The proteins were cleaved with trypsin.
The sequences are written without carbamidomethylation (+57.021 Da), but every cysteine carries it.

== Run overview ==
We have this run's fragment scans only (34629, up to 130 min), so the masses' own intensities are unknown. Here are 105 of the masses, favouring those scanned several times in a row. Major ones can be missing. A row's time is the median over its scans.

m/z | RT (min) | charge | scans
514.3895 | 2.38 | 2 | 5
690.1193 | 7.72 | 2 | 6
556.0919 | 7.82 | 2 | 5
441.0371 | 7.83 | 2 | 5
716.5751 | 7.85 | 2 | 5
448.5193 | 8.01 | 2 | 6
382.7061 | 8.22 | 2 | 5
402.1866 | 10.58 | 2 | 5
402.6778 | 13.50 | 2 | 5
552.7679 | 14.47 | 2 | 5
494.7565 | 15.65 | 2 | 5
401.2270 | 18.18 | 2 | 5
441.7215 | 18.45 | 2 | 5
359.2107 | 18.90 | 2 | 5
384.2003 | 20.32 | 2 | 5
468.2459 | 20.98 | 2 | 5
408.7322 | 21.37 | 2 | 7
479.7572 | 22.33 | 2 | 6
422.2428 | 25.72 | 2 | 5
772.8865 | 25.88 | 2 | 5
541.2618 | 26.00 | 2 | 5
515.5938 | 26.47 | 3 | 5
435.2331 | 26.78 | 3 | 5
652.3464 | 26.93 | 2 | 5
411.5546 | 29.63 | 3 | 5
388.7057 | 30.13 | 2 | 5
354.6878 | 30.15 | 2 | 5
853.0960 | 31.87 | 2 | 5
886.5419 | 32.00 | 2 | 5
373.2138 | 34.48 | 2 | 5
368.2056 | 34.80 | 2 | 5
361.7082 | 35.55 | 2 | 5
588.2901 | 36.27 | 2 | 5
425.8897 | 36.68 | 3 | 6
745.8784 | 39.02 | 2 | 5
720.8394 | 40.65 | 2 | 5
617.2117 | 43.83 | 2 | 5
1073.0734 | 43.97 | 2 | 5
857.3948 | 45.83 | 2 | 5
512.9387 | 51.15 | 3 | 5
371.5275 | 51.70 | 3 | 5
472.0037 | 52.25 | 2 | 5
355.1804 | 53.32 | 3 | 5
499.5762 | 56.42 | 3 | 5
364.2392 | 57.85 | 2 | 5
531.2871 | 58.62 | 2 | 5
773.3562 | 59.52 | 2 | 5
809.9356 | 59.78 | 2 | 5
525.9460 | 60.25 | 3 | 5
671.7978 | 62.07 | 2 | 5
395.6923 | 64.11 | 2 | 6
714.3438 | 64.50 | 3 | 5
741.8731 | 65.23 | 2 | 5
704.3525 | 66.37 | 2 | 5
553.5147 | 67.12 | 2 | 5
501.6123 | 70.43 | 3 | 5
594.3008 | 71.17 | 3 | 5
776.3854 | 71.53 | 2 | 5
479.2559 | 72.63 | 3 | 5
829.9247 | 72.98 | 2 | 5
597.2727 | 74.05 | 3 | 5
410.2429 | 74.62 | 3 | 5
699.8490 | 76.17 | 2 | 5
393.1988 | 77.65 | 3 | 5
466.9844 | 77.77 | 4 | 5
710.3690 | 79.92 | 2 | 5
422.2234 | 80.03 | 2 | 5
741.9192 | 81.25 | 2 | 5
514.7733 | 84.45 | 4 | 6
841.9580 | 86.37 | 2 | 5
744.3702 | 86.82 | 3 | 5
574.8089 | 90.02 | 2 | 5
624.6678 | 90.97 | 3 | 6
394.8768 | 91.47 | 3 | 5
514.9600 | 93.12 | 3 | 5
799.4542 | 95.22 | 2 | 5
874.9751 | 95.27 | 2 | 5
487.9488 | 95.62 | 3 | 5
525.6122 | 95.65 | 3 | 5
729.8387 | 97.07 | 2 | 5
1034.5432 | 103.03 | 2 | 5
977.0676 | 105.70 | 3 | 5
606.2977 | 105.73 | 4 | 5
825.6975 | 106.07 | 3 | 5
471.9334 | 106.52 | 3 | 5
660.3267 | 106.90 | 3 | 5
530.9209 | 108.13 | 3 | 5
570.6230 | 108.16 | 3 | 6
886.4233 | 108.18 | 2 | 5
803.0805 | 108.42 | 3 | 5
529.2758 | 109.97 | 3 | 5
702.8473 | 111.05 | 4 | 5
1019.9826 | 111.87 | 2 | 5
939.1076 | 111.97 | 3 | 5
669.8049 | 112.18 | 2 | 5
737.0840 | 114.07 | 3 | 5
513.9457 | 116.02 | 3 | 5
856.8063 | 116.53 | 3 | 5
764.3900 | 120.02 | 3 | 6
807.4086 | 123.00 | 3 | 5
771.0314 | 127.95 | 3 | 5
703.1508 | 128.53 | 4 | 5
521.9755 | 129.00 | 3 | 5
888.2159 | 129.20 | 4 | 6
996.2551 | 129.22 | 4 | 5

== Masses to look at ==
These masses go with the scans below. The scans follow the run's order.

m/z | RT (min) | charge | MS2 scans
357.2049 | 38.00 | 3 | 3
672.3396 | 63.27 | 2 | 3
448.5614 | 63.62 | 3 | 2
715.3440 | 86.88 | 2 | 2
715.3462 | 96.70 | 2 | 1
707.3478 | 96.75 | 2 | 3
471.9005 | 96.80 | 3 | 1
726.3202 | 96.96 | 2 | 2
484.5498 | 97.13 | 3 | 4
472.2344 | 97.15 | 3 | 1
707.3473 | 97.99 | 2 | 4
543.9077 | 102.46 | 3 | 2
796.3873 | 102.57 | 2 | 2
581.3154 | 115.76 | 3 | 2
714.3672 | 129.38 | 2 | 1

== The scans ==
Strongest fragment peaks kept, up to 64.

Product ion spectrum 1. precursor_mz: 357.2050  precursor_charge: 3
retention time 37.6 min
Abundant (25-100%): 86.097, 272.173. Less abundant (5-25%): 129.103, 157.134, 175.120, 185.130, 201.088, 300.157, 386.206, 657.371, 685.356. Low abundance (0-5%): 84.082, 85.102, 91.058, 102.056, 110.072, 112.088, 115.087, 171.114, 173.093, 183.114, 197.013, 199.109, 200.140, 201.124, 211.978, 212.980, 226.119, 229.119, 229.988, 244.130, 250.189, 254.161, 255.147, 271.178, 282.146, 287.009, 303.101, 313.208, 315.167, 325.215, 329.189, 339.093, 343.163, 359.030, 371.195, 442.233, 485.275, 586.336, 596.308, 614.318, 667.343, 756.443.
Peak assignments:
* 272.173 = y2+
* 86.097 = imm(L/I)
* 157.134 = a2+
* 201.088 = int. AE
* 175.120 = y1+
* 185.130 = b2+
* 386.206 = int. AAKD
* 300.157 = int. AEV
* 657.371 = y6+
* 201.124 = int. EV-CO
* 173.093 = int. AE-CO
* 371.195 = int. AEVA
* 84.082 = imm(K-NH3)
* 255.147 = y2-NH3+
* 586.336 = y5+
* 315.167 = int. AKD
* 200.140 = int. AK
* 756.443 = y7+
* 102.056 = imm(E)
* 282.146 = int. AEV-H2O
* 254.161 = y2-H2O+
* 244.130 = int. KD
* 229.119 = int. EV
* 329.189 = y6++
* 112.088 = imm(R-NH3)
* 271.178 = int. AAK
* 171.114 = int. VA
Best match: LAEVAAKDPR
Confidence in the match: very strong

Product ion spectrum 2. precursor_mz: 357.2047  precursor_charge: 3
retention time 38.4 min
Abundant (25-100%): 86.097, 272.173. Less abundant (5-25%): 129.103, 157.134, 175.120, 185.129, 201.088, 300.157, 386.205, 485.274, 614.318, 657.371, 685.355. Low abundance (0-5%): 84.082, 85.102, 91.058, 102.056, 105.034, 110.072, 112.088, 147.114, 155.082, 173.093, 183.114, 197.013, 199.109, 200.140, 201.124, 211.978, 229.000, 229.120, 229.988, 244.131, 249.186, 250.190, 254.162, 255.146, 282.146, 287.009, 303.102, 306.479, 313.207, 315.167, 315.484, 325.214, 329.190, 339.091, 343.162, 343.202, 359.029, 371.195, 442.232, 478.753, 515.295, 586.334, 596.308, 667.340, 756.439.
Same precursor as scan 1. Recurring here: that scan's b2+, y1+, y2+, y5+, y6+, y6++ and y7+.
Peak assignments:
* 272.173 = y2+
* 86.097 = imm(L/I)
* 157.134 = a2+
* 201.088 = int. AE
* 175.120 = y1+
* 386.205 = int. AAKD
* 300.157 = int. AEV
* 185.129 = b2+
* 657.371 = y6+
* 84.082 = imm(K-NH3)
* 201.124 = int. EV-CO
* 371.195 = int. AEVA
* 173.093 = int. AE-CO
* 315.167 = int. AKD
* 255.146 = y2-NH3+
* 200.140 = int. AK
* 586.334 = y5+
* 756.439 = y7+
* 102.056 = imm(E)
* 254.162 = y2-H2O+
* 282.146 = int. AEV-H2O
* 329.190 = y6++
* 112.088 = imm(R-NH3)
* 244.131 = int. KD
* 515.295 = y4+
* 229.120 = int. EV
Best match: LAEVAAKDPR
Confidence in the match: very strong

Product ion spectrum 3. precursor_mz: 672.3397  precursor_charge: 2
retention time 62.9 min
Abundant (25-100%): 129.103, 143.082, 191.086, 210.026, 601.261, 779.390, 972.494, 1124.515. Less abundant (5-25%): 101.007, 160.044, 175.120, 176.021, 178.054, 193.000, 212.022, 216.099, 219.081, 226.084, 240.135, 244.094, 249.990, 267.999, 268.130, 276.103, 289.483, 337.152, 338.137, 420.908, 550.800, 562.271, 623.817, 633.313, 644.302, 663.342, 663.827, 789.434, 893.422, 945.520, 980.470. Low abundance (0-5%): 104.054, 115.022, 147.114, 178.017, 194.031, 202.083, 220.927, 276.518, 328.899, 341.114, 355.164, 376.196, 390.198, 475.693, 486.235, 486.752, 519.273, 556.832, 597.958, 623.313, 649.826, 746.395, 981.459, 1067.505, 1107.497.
Peak assignments:
* 972.494 = y9+
* 550.800 = y10++
* 175.120 = y1+
* 244.094 = b2+
* 216.099 = a2+
* 663.827 = precursor-NH3++
* 633.313 = y6+
* 226.084 = b2-H2O+
* 663.342 = precursor-H2O++
* 562.271 = y5+
* 355.164 = b3-NH3+
* 486.752 = y9++
* 376.196 = y4+
* 746.395 = y7+
* 202.083 = int. SGG
Best match: NEKPELAWSGGR
Confidence in the match: very strong
Likely also present: SMGSSNPYNMVR, charge 2, m/z 671.80; its peaks: b2+ 219.081, b3+ 276.103, y4+ 519.273, y6+ 779.390, y8+ 980.470, y9+ 1067.505, y10+ 1124.515

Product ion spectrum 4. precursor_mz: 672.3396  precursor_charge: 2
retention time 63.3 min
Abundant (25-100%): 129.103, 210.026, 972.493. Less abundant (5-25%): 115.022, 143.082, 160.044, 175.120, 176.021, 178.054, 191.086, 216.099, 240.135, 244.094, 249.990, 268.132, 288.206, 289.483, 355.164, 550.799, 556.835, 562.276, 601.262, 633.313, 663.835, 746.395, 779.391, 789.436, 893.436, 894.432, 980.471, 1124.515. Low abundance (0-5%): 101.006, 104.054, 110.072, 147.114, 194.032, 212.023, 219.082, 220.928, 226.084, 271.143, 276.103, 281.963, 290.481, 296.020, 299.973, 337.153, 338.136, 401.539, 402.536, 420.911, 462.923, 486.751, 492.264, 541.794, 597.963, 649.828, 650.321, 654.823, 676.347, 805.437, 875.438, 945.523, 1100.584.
Same precursor as scan 3 and at about the same time. The peaks in common include scan 3's b2+, y1+, y5+, y6+, y7+, y9+, y9++ and y10++.
Peak assignments:
* 972.493 = y9+
* 550.799 = y10++
* 244.094 = b2+
* 216.099 = a2+
* 175.120 = y1+
* 663.835 = precursor-NH3++
* 633.313 = y6+
* 562.276 = y5+
* 746.395 = y7+
* 355.164 = b3-NH3+
* 226.084 = b2-H2O+
* 875.438 = y8+
* 1100.584 = y10+
* 541.794 = y10-H2O++
* 486.751 = y9++
Best match: NEKPELAWSGGR
Confidence in the match: very strong
Likely also present: SMGSSNPYNMVR, charge 2, m/z 671.80; its peaks: b2+ 219.082, b3+ 276.103, y6+ 779.391, y7+ 893.436, y8+ 980.471, y10+ 1124.515

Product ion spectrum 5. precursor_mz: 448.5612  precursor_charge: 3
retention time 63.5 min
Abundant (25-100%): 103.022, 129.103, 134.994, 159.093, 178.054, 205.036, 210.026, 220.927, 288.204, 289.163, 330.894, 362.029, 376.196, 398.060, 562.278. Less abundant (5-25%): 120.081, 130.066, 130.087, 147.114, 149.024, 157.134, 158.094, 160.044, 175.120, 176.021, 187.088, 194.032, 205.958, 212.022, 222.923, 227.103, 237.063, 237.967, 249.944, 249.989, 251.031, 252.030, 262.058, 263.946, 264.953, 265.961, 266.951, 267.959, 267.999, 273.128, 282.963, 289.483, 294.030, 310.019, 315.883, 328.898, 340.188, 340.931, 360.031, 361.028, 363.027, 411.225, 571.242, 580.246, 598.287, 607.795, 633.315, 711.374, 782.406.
Same neutral mass as scan 4, at another charge and at about the same time. Recurring here: that scan's y1+, y5+ and y6+.
Peak assignments:
* 376.196 = y4+
* 159.093 = imm(W)
* 562.278 = y5+
* 289.163 = y3+
* 273.128 = y5-NH3++
* 175.120 = y1+
* 633.315 = y6+
* 598.287 = b5+
* 782.406 = b7+
* 711.374 = b6+
* 340.188 = int. PEL
* 158.094 = y1-NH3+
* 411.225 = int. PELA
Best match: NEKPELAWSGGR
Confidence in the match: very strong

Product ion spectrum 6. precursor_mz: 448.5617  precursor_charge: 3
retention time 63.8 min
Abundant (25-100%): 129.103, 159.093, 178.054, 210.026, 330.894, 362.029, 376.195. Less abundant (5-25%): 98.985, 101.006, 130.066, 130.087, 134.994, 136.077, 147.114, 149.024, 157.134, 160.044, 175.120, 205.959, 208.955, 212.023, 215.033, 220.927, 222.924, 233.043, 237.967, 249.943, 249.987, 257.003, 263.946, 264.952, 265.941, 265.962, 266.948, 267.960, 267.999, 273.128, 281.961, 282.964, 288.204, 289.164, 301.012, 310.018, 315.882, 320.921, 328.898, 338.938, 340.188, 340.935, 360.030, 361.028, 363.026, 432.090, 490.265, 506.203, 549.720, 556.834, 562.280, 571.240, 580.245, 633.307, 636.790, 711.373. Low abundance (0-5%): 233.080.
The same neutral mass as scan 4, in a different charge state. Shared peaks include scan 4's y1+, y5+ and y6+.
Peak assignments:
* 376.195 = y4+
* 159.093 = imm(W)
* 562.280 = y5+
* 289.164 = y3+
* 273.128 = y5-NH3++
* 175.120 = y1+
* 633.307 = y6+
* 711.373 = b6+
Best match: NEKPELAWSGGR
Confidence in the match: strong

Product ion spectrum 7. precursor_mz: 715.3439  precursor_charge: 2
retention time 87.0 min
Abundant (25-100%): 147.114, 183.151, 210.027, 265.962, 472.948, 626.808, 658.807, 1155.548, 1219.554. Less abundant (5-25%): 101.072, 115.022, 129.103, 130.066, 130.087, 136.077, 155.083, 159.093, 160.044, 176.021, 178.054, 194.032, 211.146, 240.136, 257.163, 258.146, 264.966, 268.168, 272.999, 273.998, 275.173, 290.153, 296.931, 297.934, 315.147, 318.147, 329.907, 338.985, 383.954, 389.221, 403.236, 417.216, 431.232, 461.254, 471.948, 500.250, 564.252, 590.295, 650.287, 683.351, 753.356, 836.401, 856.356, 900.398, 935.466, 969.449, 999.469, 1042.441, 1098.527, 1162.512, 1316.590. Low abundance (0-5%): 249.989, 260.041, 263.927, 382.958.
Peak assignments:
* 658.807 = y10++
* 1219.554 = y9+
* 626.808 = y10-CH4SO++
* 147.114 = y1+
* 1155.548 = y9-CH4SO+
* 183.151 = a2+
* 129.103 = y1-H2O+
* 318.147 = int. PGY
* 900.398 = y6+
* 836.401 = y6-CH4SO+
* 159.093 = imm(W)
* 461.254 = y3+
* 753.356 = y5+
* 999.469 = y7+
* 417.216 = int. PGYV
* 130.087 = y1-NH3+
* 403.236 = a4+
* 258.146 = y2-NH3+
* 136.077 = imm(Y)
* 211.146 = b2+
* 935.466 = y7-CH4SO+
* 683.351 = precursor-CH4SO++
* 969.449 = b8+
* 275.173 = y2+
* 564.252 = int. PGYVM[+15.9949]
* 268.168 = b3+
* 257.163 = y2-H2O+
* 590.295 = y4+
* 431.232 = b4+
* 101.072 = imm(Q)
* 1098.527 = y8-CH4SO+
Best match: LPGYVM[+15.9949]YEWQK
Confidence in the match: very strong

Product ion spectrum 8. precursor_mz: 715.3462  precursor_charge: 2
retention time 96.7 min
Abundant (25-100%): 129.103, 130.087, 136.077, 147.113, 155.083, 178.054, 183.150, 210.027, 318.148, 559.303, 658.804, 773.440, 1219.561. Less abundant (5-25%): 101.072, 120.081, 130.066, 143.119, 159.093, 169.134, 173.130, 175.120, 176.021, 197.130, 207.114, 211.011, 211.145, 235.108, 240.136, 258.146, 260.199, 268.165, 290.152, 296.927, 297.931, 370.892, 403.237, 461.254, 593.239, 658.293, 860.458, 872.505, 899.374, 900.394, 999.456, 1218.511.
Same precursor as scan 7, but 10 min later. Shared peaks include scan 7's b2+, b3+, y1+, y3+, y6+, y7+, y9+ and y10++.
Peak assignments:
* 658.804 = y10++
* 136.077 = imm(Y)
* 318.148 = int. PGY
* 147.113 = y1+
* 129.103 = y1-H2O+
* 183.150 = a2+
* 130.087 = y1-NH3+
* 1219.561 = y9+
* 900.394 = y6+
* 999.456 = y7+
* 461.254 = y3+
* 159.093 = imm(W)
* 101.072 = imm(Q)
* 258.146 = y2-NH3+
* 211.145 = b2+
* 268.165 = b3+
Best match: LPGYVM[+15.9949]YEWQK
Confidence in the match: very strong

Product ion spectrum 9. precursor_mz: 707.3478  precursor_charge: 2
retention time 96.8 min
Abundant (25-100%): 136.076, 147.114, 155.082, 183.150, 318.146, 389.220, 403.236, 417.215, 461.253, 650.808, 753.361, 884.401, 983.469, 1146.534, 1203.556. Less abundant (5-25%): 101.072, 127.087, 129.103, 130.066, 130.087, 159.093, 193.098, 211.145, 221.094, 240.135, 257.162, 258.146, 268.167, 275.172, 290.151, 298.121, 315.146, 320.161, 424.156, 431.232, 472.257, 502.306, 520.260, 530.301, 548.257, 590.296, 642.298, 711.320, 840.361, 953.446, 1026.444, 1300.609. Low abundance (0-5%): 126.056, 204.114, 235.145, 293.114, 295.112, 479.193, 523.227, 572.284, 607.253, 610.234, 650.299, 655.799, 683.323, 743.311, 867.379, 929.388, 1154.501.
Compared with scan 7, this peptide measures about 15.99 Da lighter. The peaks in common include that scan's b2+, b3+, b4+, y1+, y2+, y3+, y4+ and y5+. Shifted by that mass, divided by the ion's charge: scan 7's b8+ to 953.446, y6+ to 884.401, y7+ to 983.469, y9+ to 1203.556, y10++ to 650.808.
Peak assignments:
* 650.808 = y10++
* 884.401 = y6+
* 1203.556 = y9+
* 318.146 = int. PGY
* 983.469 = y7+
* 155.082 = int. PG
* 753.361 = y5+
* 417.215 = int. PGYV
* 183.150 = a2+
* 461.253 = y3+
* 403.236 = a4+
* 147.114 = y1+
* 1146.534 = y8+
* 136.076 = imm(Y)
* 590.296 = y4+
* 159.093 = imm(W)
* 258.146 = y2-NH3+
* 1300.609 = y10+
* 211.145 = b2+
* 275.172 = y2+
* 129.103 = y1-H2O+
* 548.257 = int. PGYVM
* 268.167 = b3+
* 130.087 = y1-NH3+
* 257.162 = y2-H2O+
* 315.146 = int. WQ
* 711.320 = int. PGYVMY
* 431.232 = b4+
* 502.306 = a5+
* 953.446 = b8+
* 424.156 = int. MYE
* 127.087 = int. PG-CO
* 320.161 = int. GYV
* 221.094 = int. GY
* 101.072 = imm(Q)
* 530.301 = b5+
* 642.298 = y10-NH3++
* 193.098 = int. GY-CO
* 523.227 = int. VMYE
* 479.193 = int. YEW
* 293.114 = int. YE
* 295.112 = int. MY
* 867.379 = y6-NH3+
* 572.284 = y4-H2O+
* 610.234 = int. MYEW
* 607.253 = int. YEWQ
Best match: LPGYVMYEWQK
Confidence in the match: very strong

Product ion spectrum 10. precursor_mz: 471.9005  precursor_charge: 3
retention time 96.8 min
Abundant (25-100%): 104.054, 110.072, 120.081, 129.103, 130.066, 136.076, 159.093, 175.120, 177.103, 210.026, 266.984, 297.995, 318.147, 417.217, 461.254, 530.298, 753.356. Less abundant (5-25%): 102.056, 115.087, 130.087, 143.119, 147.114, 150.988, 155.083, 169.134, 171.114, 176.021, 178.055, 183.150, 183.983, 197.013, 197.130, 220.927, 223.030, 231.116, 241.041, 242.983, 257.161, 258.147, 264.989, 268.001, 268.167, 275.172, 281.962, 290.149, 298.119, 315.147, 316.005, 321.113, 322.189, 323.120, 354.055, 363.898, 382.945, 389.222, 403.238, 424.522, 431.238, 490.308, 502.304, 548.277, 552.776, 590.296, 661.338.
The same neutral mass as scan 9, in a different charge state and at about the same time. Recurring here: scan 9's b3+, b5+, y1+, y2+, y3+, y4+ and y5+.
Peak assignments:
* 136.076 = imm(Y)
* 104.054 = imm(M)
* 129.103 = y1-H2O+
* 318.147 = int. PGY
* 417.217 = int. PGYV
* 753.356 = y5+
* 461.254 = y3+
* 530.298 = b5+
* 159.093 = imm(W)
* 102.056 = imm(E)
* 258.147 = y2-NH3+
* 502.304 = a5+
* 590.296 = y4+
* 147.114 = y1+
* 130.087 = y1-NH3+
* 183.150 = a2+
* 661.338 = b6+
* 275.172 = y2+
* 257.161 = y2-H2O+
* 268.167 = b3+
Best match: LPGYVMYEWQK
Confidence in the match: very strong

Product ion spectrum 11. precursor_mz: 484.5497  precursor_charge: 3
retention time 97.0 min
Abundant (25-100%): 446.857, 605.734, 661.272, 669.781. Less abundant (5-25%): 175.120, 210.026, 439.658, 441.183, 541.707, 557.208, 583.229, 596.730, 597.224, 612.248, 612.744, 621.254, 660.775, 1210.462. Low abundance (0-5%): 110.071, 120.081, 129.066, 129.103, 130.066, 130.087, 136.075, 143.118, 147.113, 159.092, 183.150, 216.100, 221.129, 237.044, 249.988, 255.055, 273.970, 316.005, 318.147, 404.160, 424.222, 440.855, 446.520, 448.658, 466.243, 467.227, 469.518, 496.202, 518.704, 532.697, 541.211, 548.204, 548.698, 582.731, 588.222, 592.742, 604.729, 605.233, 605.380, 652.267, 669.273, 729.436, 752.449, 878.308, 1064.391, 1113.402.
Peak assignments: none made
Best match: unknown

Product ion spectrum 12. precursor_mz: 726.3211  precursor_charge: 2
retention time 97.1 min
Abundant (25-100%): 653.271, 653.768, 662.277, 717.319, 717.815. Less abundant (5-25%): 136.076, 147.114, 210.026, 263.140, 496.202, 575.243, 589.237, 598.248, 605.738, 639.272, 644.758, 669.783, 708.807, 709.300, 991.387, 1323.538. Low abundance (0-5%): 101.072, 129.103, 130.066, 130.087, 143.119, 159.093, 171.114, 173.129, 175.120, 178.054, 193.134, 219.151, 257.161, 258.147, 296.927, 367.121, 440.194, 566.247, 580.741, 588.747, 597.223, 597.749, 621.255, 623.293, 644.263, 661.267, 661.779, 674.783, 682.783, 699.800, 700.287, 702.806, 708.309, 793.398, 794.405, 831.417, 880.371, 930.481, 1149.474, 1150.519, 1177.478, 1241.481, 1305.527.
Against scan 9, the neutral mass is about 37.95 Da heavier. Recurring here: scan 9's y1+. Shifted by that mass, divided by the ion's charge: scan 9's b8+ to 991.387, y10++ to 669.783.
Peak assignments:
* 717.815 = precursor-NH3++
* 717.319 = precursor-H2O++
* 669.783 = y10++
* 136.076 = imm(Y)
* 991.387 = b8+
* 147.114 = y1+
* 621.255 = y9++
* 101.072 = imm(Q)
* 129.103 = y1-H2O+
* 159.093 = imm(W)
* 1177.478 = b9+
* 661.267 = y10-NH3++
* 258.147 = y2-NH3+
* 193.134 = b2-H2O+
* 1305.527 = b10+
* 1149.474 = a9+
* 257.161 = y2-H2O+
* 130.087 = y1-NH3+
Best match: LPGYVMYEWQK, carrying a calcium ion in place of two protons (+37.947 Da) at an undetermined site
Confidence in the match: weak

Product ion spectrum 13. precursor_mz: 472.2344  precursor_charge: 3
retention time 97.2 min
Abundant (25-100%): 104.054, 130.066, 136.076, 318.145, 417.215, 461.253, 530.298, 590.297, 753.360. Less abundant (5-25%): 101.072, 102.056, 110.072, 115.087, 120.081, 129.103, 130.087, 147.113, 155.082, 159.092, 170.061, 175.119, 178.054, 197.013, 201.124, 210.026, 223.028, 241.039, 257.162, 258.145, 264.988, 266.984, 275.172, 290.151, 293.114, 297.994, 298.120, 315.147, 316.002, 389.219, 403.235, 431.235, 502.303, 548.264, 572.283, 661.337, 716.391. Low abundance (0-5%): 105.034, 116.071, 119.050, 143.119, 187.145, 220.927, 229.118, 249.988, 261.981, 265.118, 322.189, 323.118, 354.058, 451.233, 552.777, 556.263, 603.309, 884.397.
Peak assignments:
* 136.076 = imm(Y)
* 104.054 = imm(M)
* 417.215 = int. PGYV
* 318.145 = int. PGY
* 753.360 = y5+
* 530.298 = b5+
* 461.253 = y3+
* 590.297 = y4+
* 159.092 = imm(W)
* 129.103 = y1-H2O+
* 102.056 = imm(E)
* 502.303 = a5+
* 431.235 = b4+
* 258.145 = y2-NH3+
* 403.235 = a4+
* 147.113 = y1+
* 275.172 = y2+
* 257.162 = y2-H2O+
* 130.087 = y1-NH3+
* 661.337 = b6+
* 101.072 = imm(Q)
* 572.283 = y4-H2O+
* 884.397 = y6+
Best match: LPGYVMYEWQK selected as M+1
Confidence in the match: very strong

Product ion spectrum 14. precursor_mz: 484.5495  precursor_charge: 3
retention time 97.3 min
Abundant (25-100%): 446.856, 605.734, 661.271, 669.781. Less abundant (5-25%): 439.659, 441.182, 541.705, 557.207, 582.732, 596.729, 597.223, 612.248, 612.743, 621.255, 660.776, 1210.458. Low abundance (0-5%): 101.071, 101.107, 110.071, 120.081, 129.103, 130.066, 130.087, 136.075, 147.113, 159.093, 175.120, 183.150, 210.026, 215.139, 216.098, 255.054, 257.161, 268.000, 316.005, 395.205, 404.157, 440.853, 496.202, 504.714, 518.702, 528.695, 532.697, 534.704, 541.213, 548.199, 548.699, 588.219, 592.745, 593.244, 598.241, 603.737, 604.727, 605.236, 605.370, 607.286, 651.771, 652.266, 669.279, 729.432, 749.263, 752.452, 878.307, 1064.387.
Peak assignments:
* 669.781 = y10++
* 446.856 = y10+++
* 661.271 = y10-NH3++
* 621.255 = y9++
* 660.776 = y10-H2O++
* 612.743 = y9-NH3++
* 612.248 = y9-H2O++
* 129.103 = y1-H2O+
* 183.150 = a2+
* 130.087 = y1-NH3+
* 147.113 = y1+
* 159.093 = imm(W)
* 593.244 = y8++ M+1
* 592.745 = y8++
* 136.075 = imm(Y)
* 101.071 = imm(Q)
* 257.161 = y2-H2O+
* 101.107 = imm(K)
Best match: LPGYVMYEWQK and a calcium ion in place of two protons (+37.947 Da), position not fixed by the fragments
Confidence in the match: very weak

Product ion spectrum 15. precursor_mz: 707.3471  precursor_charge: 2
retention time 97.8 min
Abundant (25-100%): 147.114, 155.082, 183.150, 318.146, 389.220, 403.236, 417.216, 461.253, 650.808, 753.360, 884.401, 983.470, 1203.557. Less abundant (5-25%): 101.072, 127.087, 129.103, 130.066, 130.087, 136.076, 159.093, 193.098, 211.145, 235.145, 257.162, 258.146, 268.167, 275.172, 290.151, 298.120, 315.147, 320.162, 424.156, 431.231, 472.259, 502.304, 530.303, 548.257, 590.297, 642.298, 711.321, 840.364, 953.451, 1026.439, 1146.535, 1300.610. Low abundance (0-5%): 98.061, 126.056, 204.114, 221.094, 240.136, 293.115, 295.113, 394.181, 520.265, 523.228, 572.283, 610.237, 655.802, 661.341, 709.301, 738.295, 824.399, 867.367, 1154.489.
Same neutral mass as scan 10, in a different charge state. The peaks in common include that scan's b3+, b5+, b6+, y1+, y2+, y3+, y4+ and y5+.
Peak assignments:
* 650.808 = y10++
* 884.401 = y6+
* 1203.557 = y9+
* 318.146 = int. PGY
* 983.470 = y7+
* 155.082 = int. PG
* 753.360 = y5+
* 461.253 = y3+
* 417.216 = int. PGYV
* 183.150 = a2+
* 147.114 = y1+
* 403.236 = a4+
* 1146.535 = y8+
* 136.076 = imm(Y)
* 1300.610 = y10+
* 211.145 = b2+
* 159.093 = imm(W)
* 129.103 = y1-H2O+
* 590.297 = y4+
* 548.257 = int. PGYVM
* 275.172 = y2+
* 258.146 = y2-NH3+
* 268.167 = b3+
* 130.087 = y1-NH3+
* 953.451 = b8+
* 431.231 = b4+
* 315.147 = int. WQ
* 101.072 = imm(Q)
* 257.162 = y2-H2O+
* 502.304 = a5+
* 711.321 = int. PGYVMY
* 424.156 = int. MYE
* 642.298 = y10-NH3++
* 127.087 = int. PG-CO
* 530.303 = b5+
* 193.098 = int. GY-CO
* 320.162 = int. GYV
* 221.094 = int. GY
* 661.341 = b6+
* 610.237 = int. MYEW
* 293.115 = int. YE
* 572.283 = y4-H2O+
* 523.228 = int. VMYE
* 867.367 = y6-NH3+
* 394.181 = int. YVM
* 824.399 = b7+
* 295.113 = int. MY
Best match: LPGYVMYEWQK
Confidence in the match: very strong

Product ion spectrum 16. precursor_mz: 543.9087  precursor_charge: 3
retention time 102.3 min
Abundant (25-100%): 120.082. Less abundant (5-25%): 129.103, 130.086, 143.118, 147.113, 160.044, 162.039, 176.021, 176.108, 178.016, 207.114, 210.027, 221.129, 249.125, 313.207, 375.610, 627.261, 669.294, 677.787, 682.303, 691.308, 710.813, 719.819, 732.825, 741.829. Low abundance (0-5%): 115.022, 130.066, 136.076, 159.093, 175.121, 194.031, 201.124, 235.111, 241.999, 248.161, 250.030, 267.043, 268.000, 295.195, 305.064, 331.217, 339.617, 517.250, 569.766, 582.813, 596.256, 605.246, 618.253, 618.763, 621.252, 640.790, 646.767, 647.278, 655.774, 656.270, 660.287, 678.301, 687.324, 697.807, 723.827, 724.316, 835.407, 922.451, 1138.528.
Peak assignments:
* 120.082 = imm(F)
* 221.129 = a2+
* 741.829 = y13++
* 691.308 = y12++
* 732.825 = y13-H2O++
* 147.113 = y1+
* 682.303 = y12-H2O++
* 129.103 = y1-H2O+
* 207.114 = int. SF-CO
* 130.086 = y1-NH3+
* 249.125 = b2+
* 235.111 = int. SF
* 517.250 = y9++
* 248.161 = y2+
* 640.790 = y11++
Best match: FTTSCDIATSFLTK with a calcium ion in place of two protons (+37.947 Da) (unlocalised)
Confidence in the match: weak

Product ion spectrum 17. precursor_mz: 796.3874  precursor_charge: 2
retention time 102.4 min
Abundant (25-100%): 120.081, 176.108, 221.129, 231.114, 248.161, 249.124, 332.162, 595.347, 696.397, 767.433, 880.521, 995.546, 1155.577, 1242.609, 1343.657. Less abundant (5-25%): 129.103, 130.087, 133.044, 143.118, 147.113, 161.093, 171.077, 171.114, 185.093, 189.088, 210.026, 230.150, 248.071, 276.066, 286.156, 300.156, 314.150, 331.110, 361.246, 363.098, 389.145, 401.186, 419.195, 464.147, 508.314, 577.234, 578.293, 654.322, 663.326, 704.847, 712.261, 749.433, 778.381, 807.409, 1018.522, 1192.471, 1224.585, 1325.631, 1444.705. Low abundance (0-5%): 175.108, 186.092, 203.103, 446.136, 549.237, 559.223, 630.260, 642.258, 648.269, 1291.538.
Peak assignments:
* 767.433 = y7+
* 221.129 = a2+
* 120.081 = imm(F)
* 1242.609 = y11+
* 1343.657 = y12+
* 1155.577 = y10+
* 995.546 = y9+
* 231.114 = b2-H2O+
* 696.397 = y6+
* 249.124 = b2+
* 332.162 = b3-H2O+
* 880.521 = y8+
* 248.161 = y2+
* 595.347 = y5+
* 361.246 = y3+
* 464.147 = int. TSCD
* 508.314 = y4+
* 133.044 = imm(C(cam))
* 147.113 = y1+
* 419.195 = b4-H2O+
* 363.098 = int. SCD
* 663.326 = y12-H2O++
* 171.077 = int. TS-H2O
* 578.293 = y10++
* 276.066 = int. CD
* 248.071 = int. SC
* 185.093 = int. TT-H2O
* 189.088 = int. TS
* 130.087 = y1-NH3+
* 300.156 = int. DIA
* 129.103 = y1-H2O+
* 1444.705 = y13+
* 161.093 = int. TS-CO
* 712.261 = b6+
* 230.150 = y2-H2O+
* 203.103 = int. TT
* 175.108 = int. TT-CO
Best match: FTTSCDIATSFLTK
Confidence in the match: very strong

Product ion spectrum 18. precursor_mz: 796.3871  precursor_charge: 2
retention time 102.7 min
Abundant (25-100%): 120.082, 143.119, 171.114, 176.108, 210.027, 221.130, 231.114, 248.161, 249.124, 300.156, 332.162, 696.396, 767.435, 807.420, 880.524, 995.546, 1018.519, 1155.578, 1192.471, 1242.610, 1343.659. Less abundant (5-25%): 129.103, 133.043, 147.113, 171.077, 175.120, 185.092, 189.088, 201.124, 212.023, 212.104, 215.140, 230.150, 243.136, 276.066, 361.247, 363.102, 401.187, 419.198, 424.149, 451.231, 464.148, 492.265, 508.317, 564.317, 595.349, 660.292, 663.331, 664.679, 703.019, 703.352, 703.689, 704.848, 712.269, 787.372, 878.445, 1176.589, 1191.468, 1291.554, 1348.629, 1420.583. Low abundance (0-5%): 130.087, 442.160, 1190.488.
Same precursor as scan 17 and at about the same time. Shared peaks include that scan's y5+, y6+, y7+, y8+, y9+, y10+, y11+ and y12+.
Peak assignments:
* 767.435 = y7+
* 1242.610 = y11+
* 120.082 = imm(F)
* 221.130 = a2+
* 1343.659 = y12+
* 995.546 = y9+
* 1155.578 = y10+
* 231.114 = b2-H2O+
* 880.524 = y8+
* 696.396 = y6+
* 249.124 = b2+
* 300.156 = int. DIA
* 332.162 = b3-H2O+
* 248.161 = y2+
* 595.349 = y5+
* 215.140 = int. LT
* 147.113 = y1+
* 133.043 = imm(C(cam))
* 361.247 = y3+
* 663.331 = y12-H2O++
* 508.317 = y4+
* 171.077 = int. TS-H2O
* 276.066 = int. CD
* 464.148 = int. TSCD
* 712.269 = b6+
* 129.103 = y1-H2O+
* 363.102 = int. SCD
* 230.150 = y2-H2O+
* 419.198 = b4-H2O+
* 189.088 = int. TS
* 130.087 = y1-NH3+
Best match: FTTSCDIATSFLTK
Confidence in the match: very strong

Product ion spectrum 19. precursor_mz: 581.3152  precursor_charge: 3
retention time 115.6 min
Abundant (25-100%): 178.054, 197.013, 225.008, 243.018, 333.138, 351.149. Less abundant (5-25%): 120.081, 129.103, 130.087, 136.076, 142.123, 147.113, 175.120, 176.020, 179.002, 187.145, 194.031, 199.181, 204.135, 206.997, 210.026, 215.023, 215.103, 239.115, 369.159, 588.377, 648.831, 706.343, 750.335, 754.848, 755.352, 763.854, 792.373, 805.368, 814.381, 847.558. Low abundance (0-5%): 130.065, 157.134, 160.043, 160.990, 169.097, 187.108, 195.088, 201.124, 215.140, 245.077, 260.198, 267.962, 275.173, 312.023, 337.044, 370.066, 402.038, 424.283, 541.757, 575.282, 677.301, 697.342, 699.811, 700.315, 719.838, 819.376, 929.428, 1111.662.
Peak assignments: none made
Best match: no confident match

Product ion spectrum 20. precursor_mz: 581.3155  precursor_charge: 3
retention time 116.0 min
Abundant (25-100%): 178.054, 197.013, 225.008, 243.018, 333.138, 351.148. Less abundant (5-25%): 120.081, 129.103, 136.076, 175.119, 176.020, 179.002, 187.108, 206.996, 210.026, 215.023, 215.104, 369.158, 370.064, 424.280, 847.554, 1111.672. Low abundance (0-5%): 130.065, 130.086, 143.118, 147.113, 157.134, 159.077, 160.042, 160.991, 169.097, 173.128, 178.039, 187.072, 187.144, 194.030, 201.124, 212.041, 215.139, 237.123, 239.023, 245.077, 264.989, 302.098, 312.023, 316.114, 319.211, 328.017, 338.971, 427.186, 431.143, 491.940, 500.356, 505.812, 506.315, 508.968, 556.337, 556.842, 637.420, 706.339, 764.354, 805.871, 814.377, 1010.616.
Peak assignments:
* 847.554 = y7+
* 215.104 = b2+
* 175.119 = y1+
* 136.076 = imm(Y)
* 424.280 = y7++
* 187.108 = a2+
* 1111.672 = y9+
* 637.420 = y5+
* 1010.616 = y8+
* 506.315 = y8++ M+1
* 505.812 = y8++
* 500.356 = y4+
* 319.211 = y5++
* 556.842 = y9++ M+1
* 556.337 = y9++
Best match: VDADEVTYPLHVILR selected as M+2
Confidence in the match: strong

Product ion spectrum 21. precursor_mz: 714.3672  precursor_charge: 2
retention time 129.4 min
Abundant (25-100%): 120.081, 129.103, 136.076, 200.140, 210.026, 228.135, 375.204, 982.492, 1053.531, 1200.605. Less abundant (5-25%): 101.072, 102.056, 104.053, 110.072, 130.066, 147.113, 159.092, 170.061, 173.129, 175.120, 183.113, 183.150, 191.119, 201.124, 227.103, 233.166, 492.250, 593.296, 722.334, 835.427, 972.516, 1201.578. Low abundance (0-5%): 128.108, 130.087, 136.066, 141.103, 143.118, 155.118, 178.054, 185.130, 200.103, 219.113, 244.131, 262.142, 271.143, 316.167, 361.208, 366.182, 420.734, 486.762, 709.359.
Peak assignments:
* 120.081 = imm(F)
* 200.140 = a2+
* 129.103 = y1-H2O+
* 228.135 = b2+
* 1200.605 = y10+
* 982.492 = y8+
* 1053.531 = y9+
* 375.204 = b3+
* 835.427 = b7+
* 593.296 = y5+
* 722.334 = y6+
* 191.119 = int. FA-CO
* 147.113 = y1+
* 102.056 = imm(E)
* 492.250 = y4+
* 104.053 = imm(M)
* 130.087 = y1-NH3+
* 262.142 = y2+
* 361.208 = y3+
* 219.113 = int. FA
* 366.182 = int. FAF
* 244.131 = y2-H2O+
Best match: NLFAFLETMVDK
Confidence in the match: very strong

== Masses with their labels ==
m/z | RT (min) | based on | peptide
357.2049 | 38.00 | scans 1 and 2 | LAEVAAKDPR
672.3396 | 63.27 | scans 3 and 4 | NEKPELAWSGGR
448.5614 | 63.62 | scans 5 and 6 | NEKPELAWSGGR
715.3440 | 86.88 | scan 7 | LPGYVM[+15.9949]YEWQK
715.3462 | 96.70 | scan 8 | LPGYVM[+15.9949]YEWQK
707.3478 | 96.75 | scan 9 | LPGYVMYEWQK
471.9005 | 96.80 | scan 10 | LPGYVMYEWQK
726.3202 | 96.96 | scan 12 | LPGYVMYEWQK, carrying a calcium ion in place of two protons (+37.947 Da) at an undetermined site (uncertain)
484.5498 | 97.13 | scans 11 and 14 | LPGYVMYEWQK + a calcium ion in place of two protons (+37.947 Da) (site open) (only a guess)
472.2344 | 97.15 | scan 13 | LPGYVMYEWQK selected as M+1
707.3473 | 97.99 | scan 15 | LPGYVMYEWQK
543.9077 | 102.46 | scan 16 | FTTSCDIATSFLTK with a calcium ion in place of two protons (+37.947 Da); the site is not settled (only a guess)
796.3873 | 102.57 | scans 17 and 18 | FTTSCDIATSFLTK
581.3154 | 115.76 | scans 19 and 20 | VDADEVTYPLHVILR selected as M+2
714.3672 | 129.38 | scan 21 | NLFAFLETMVDK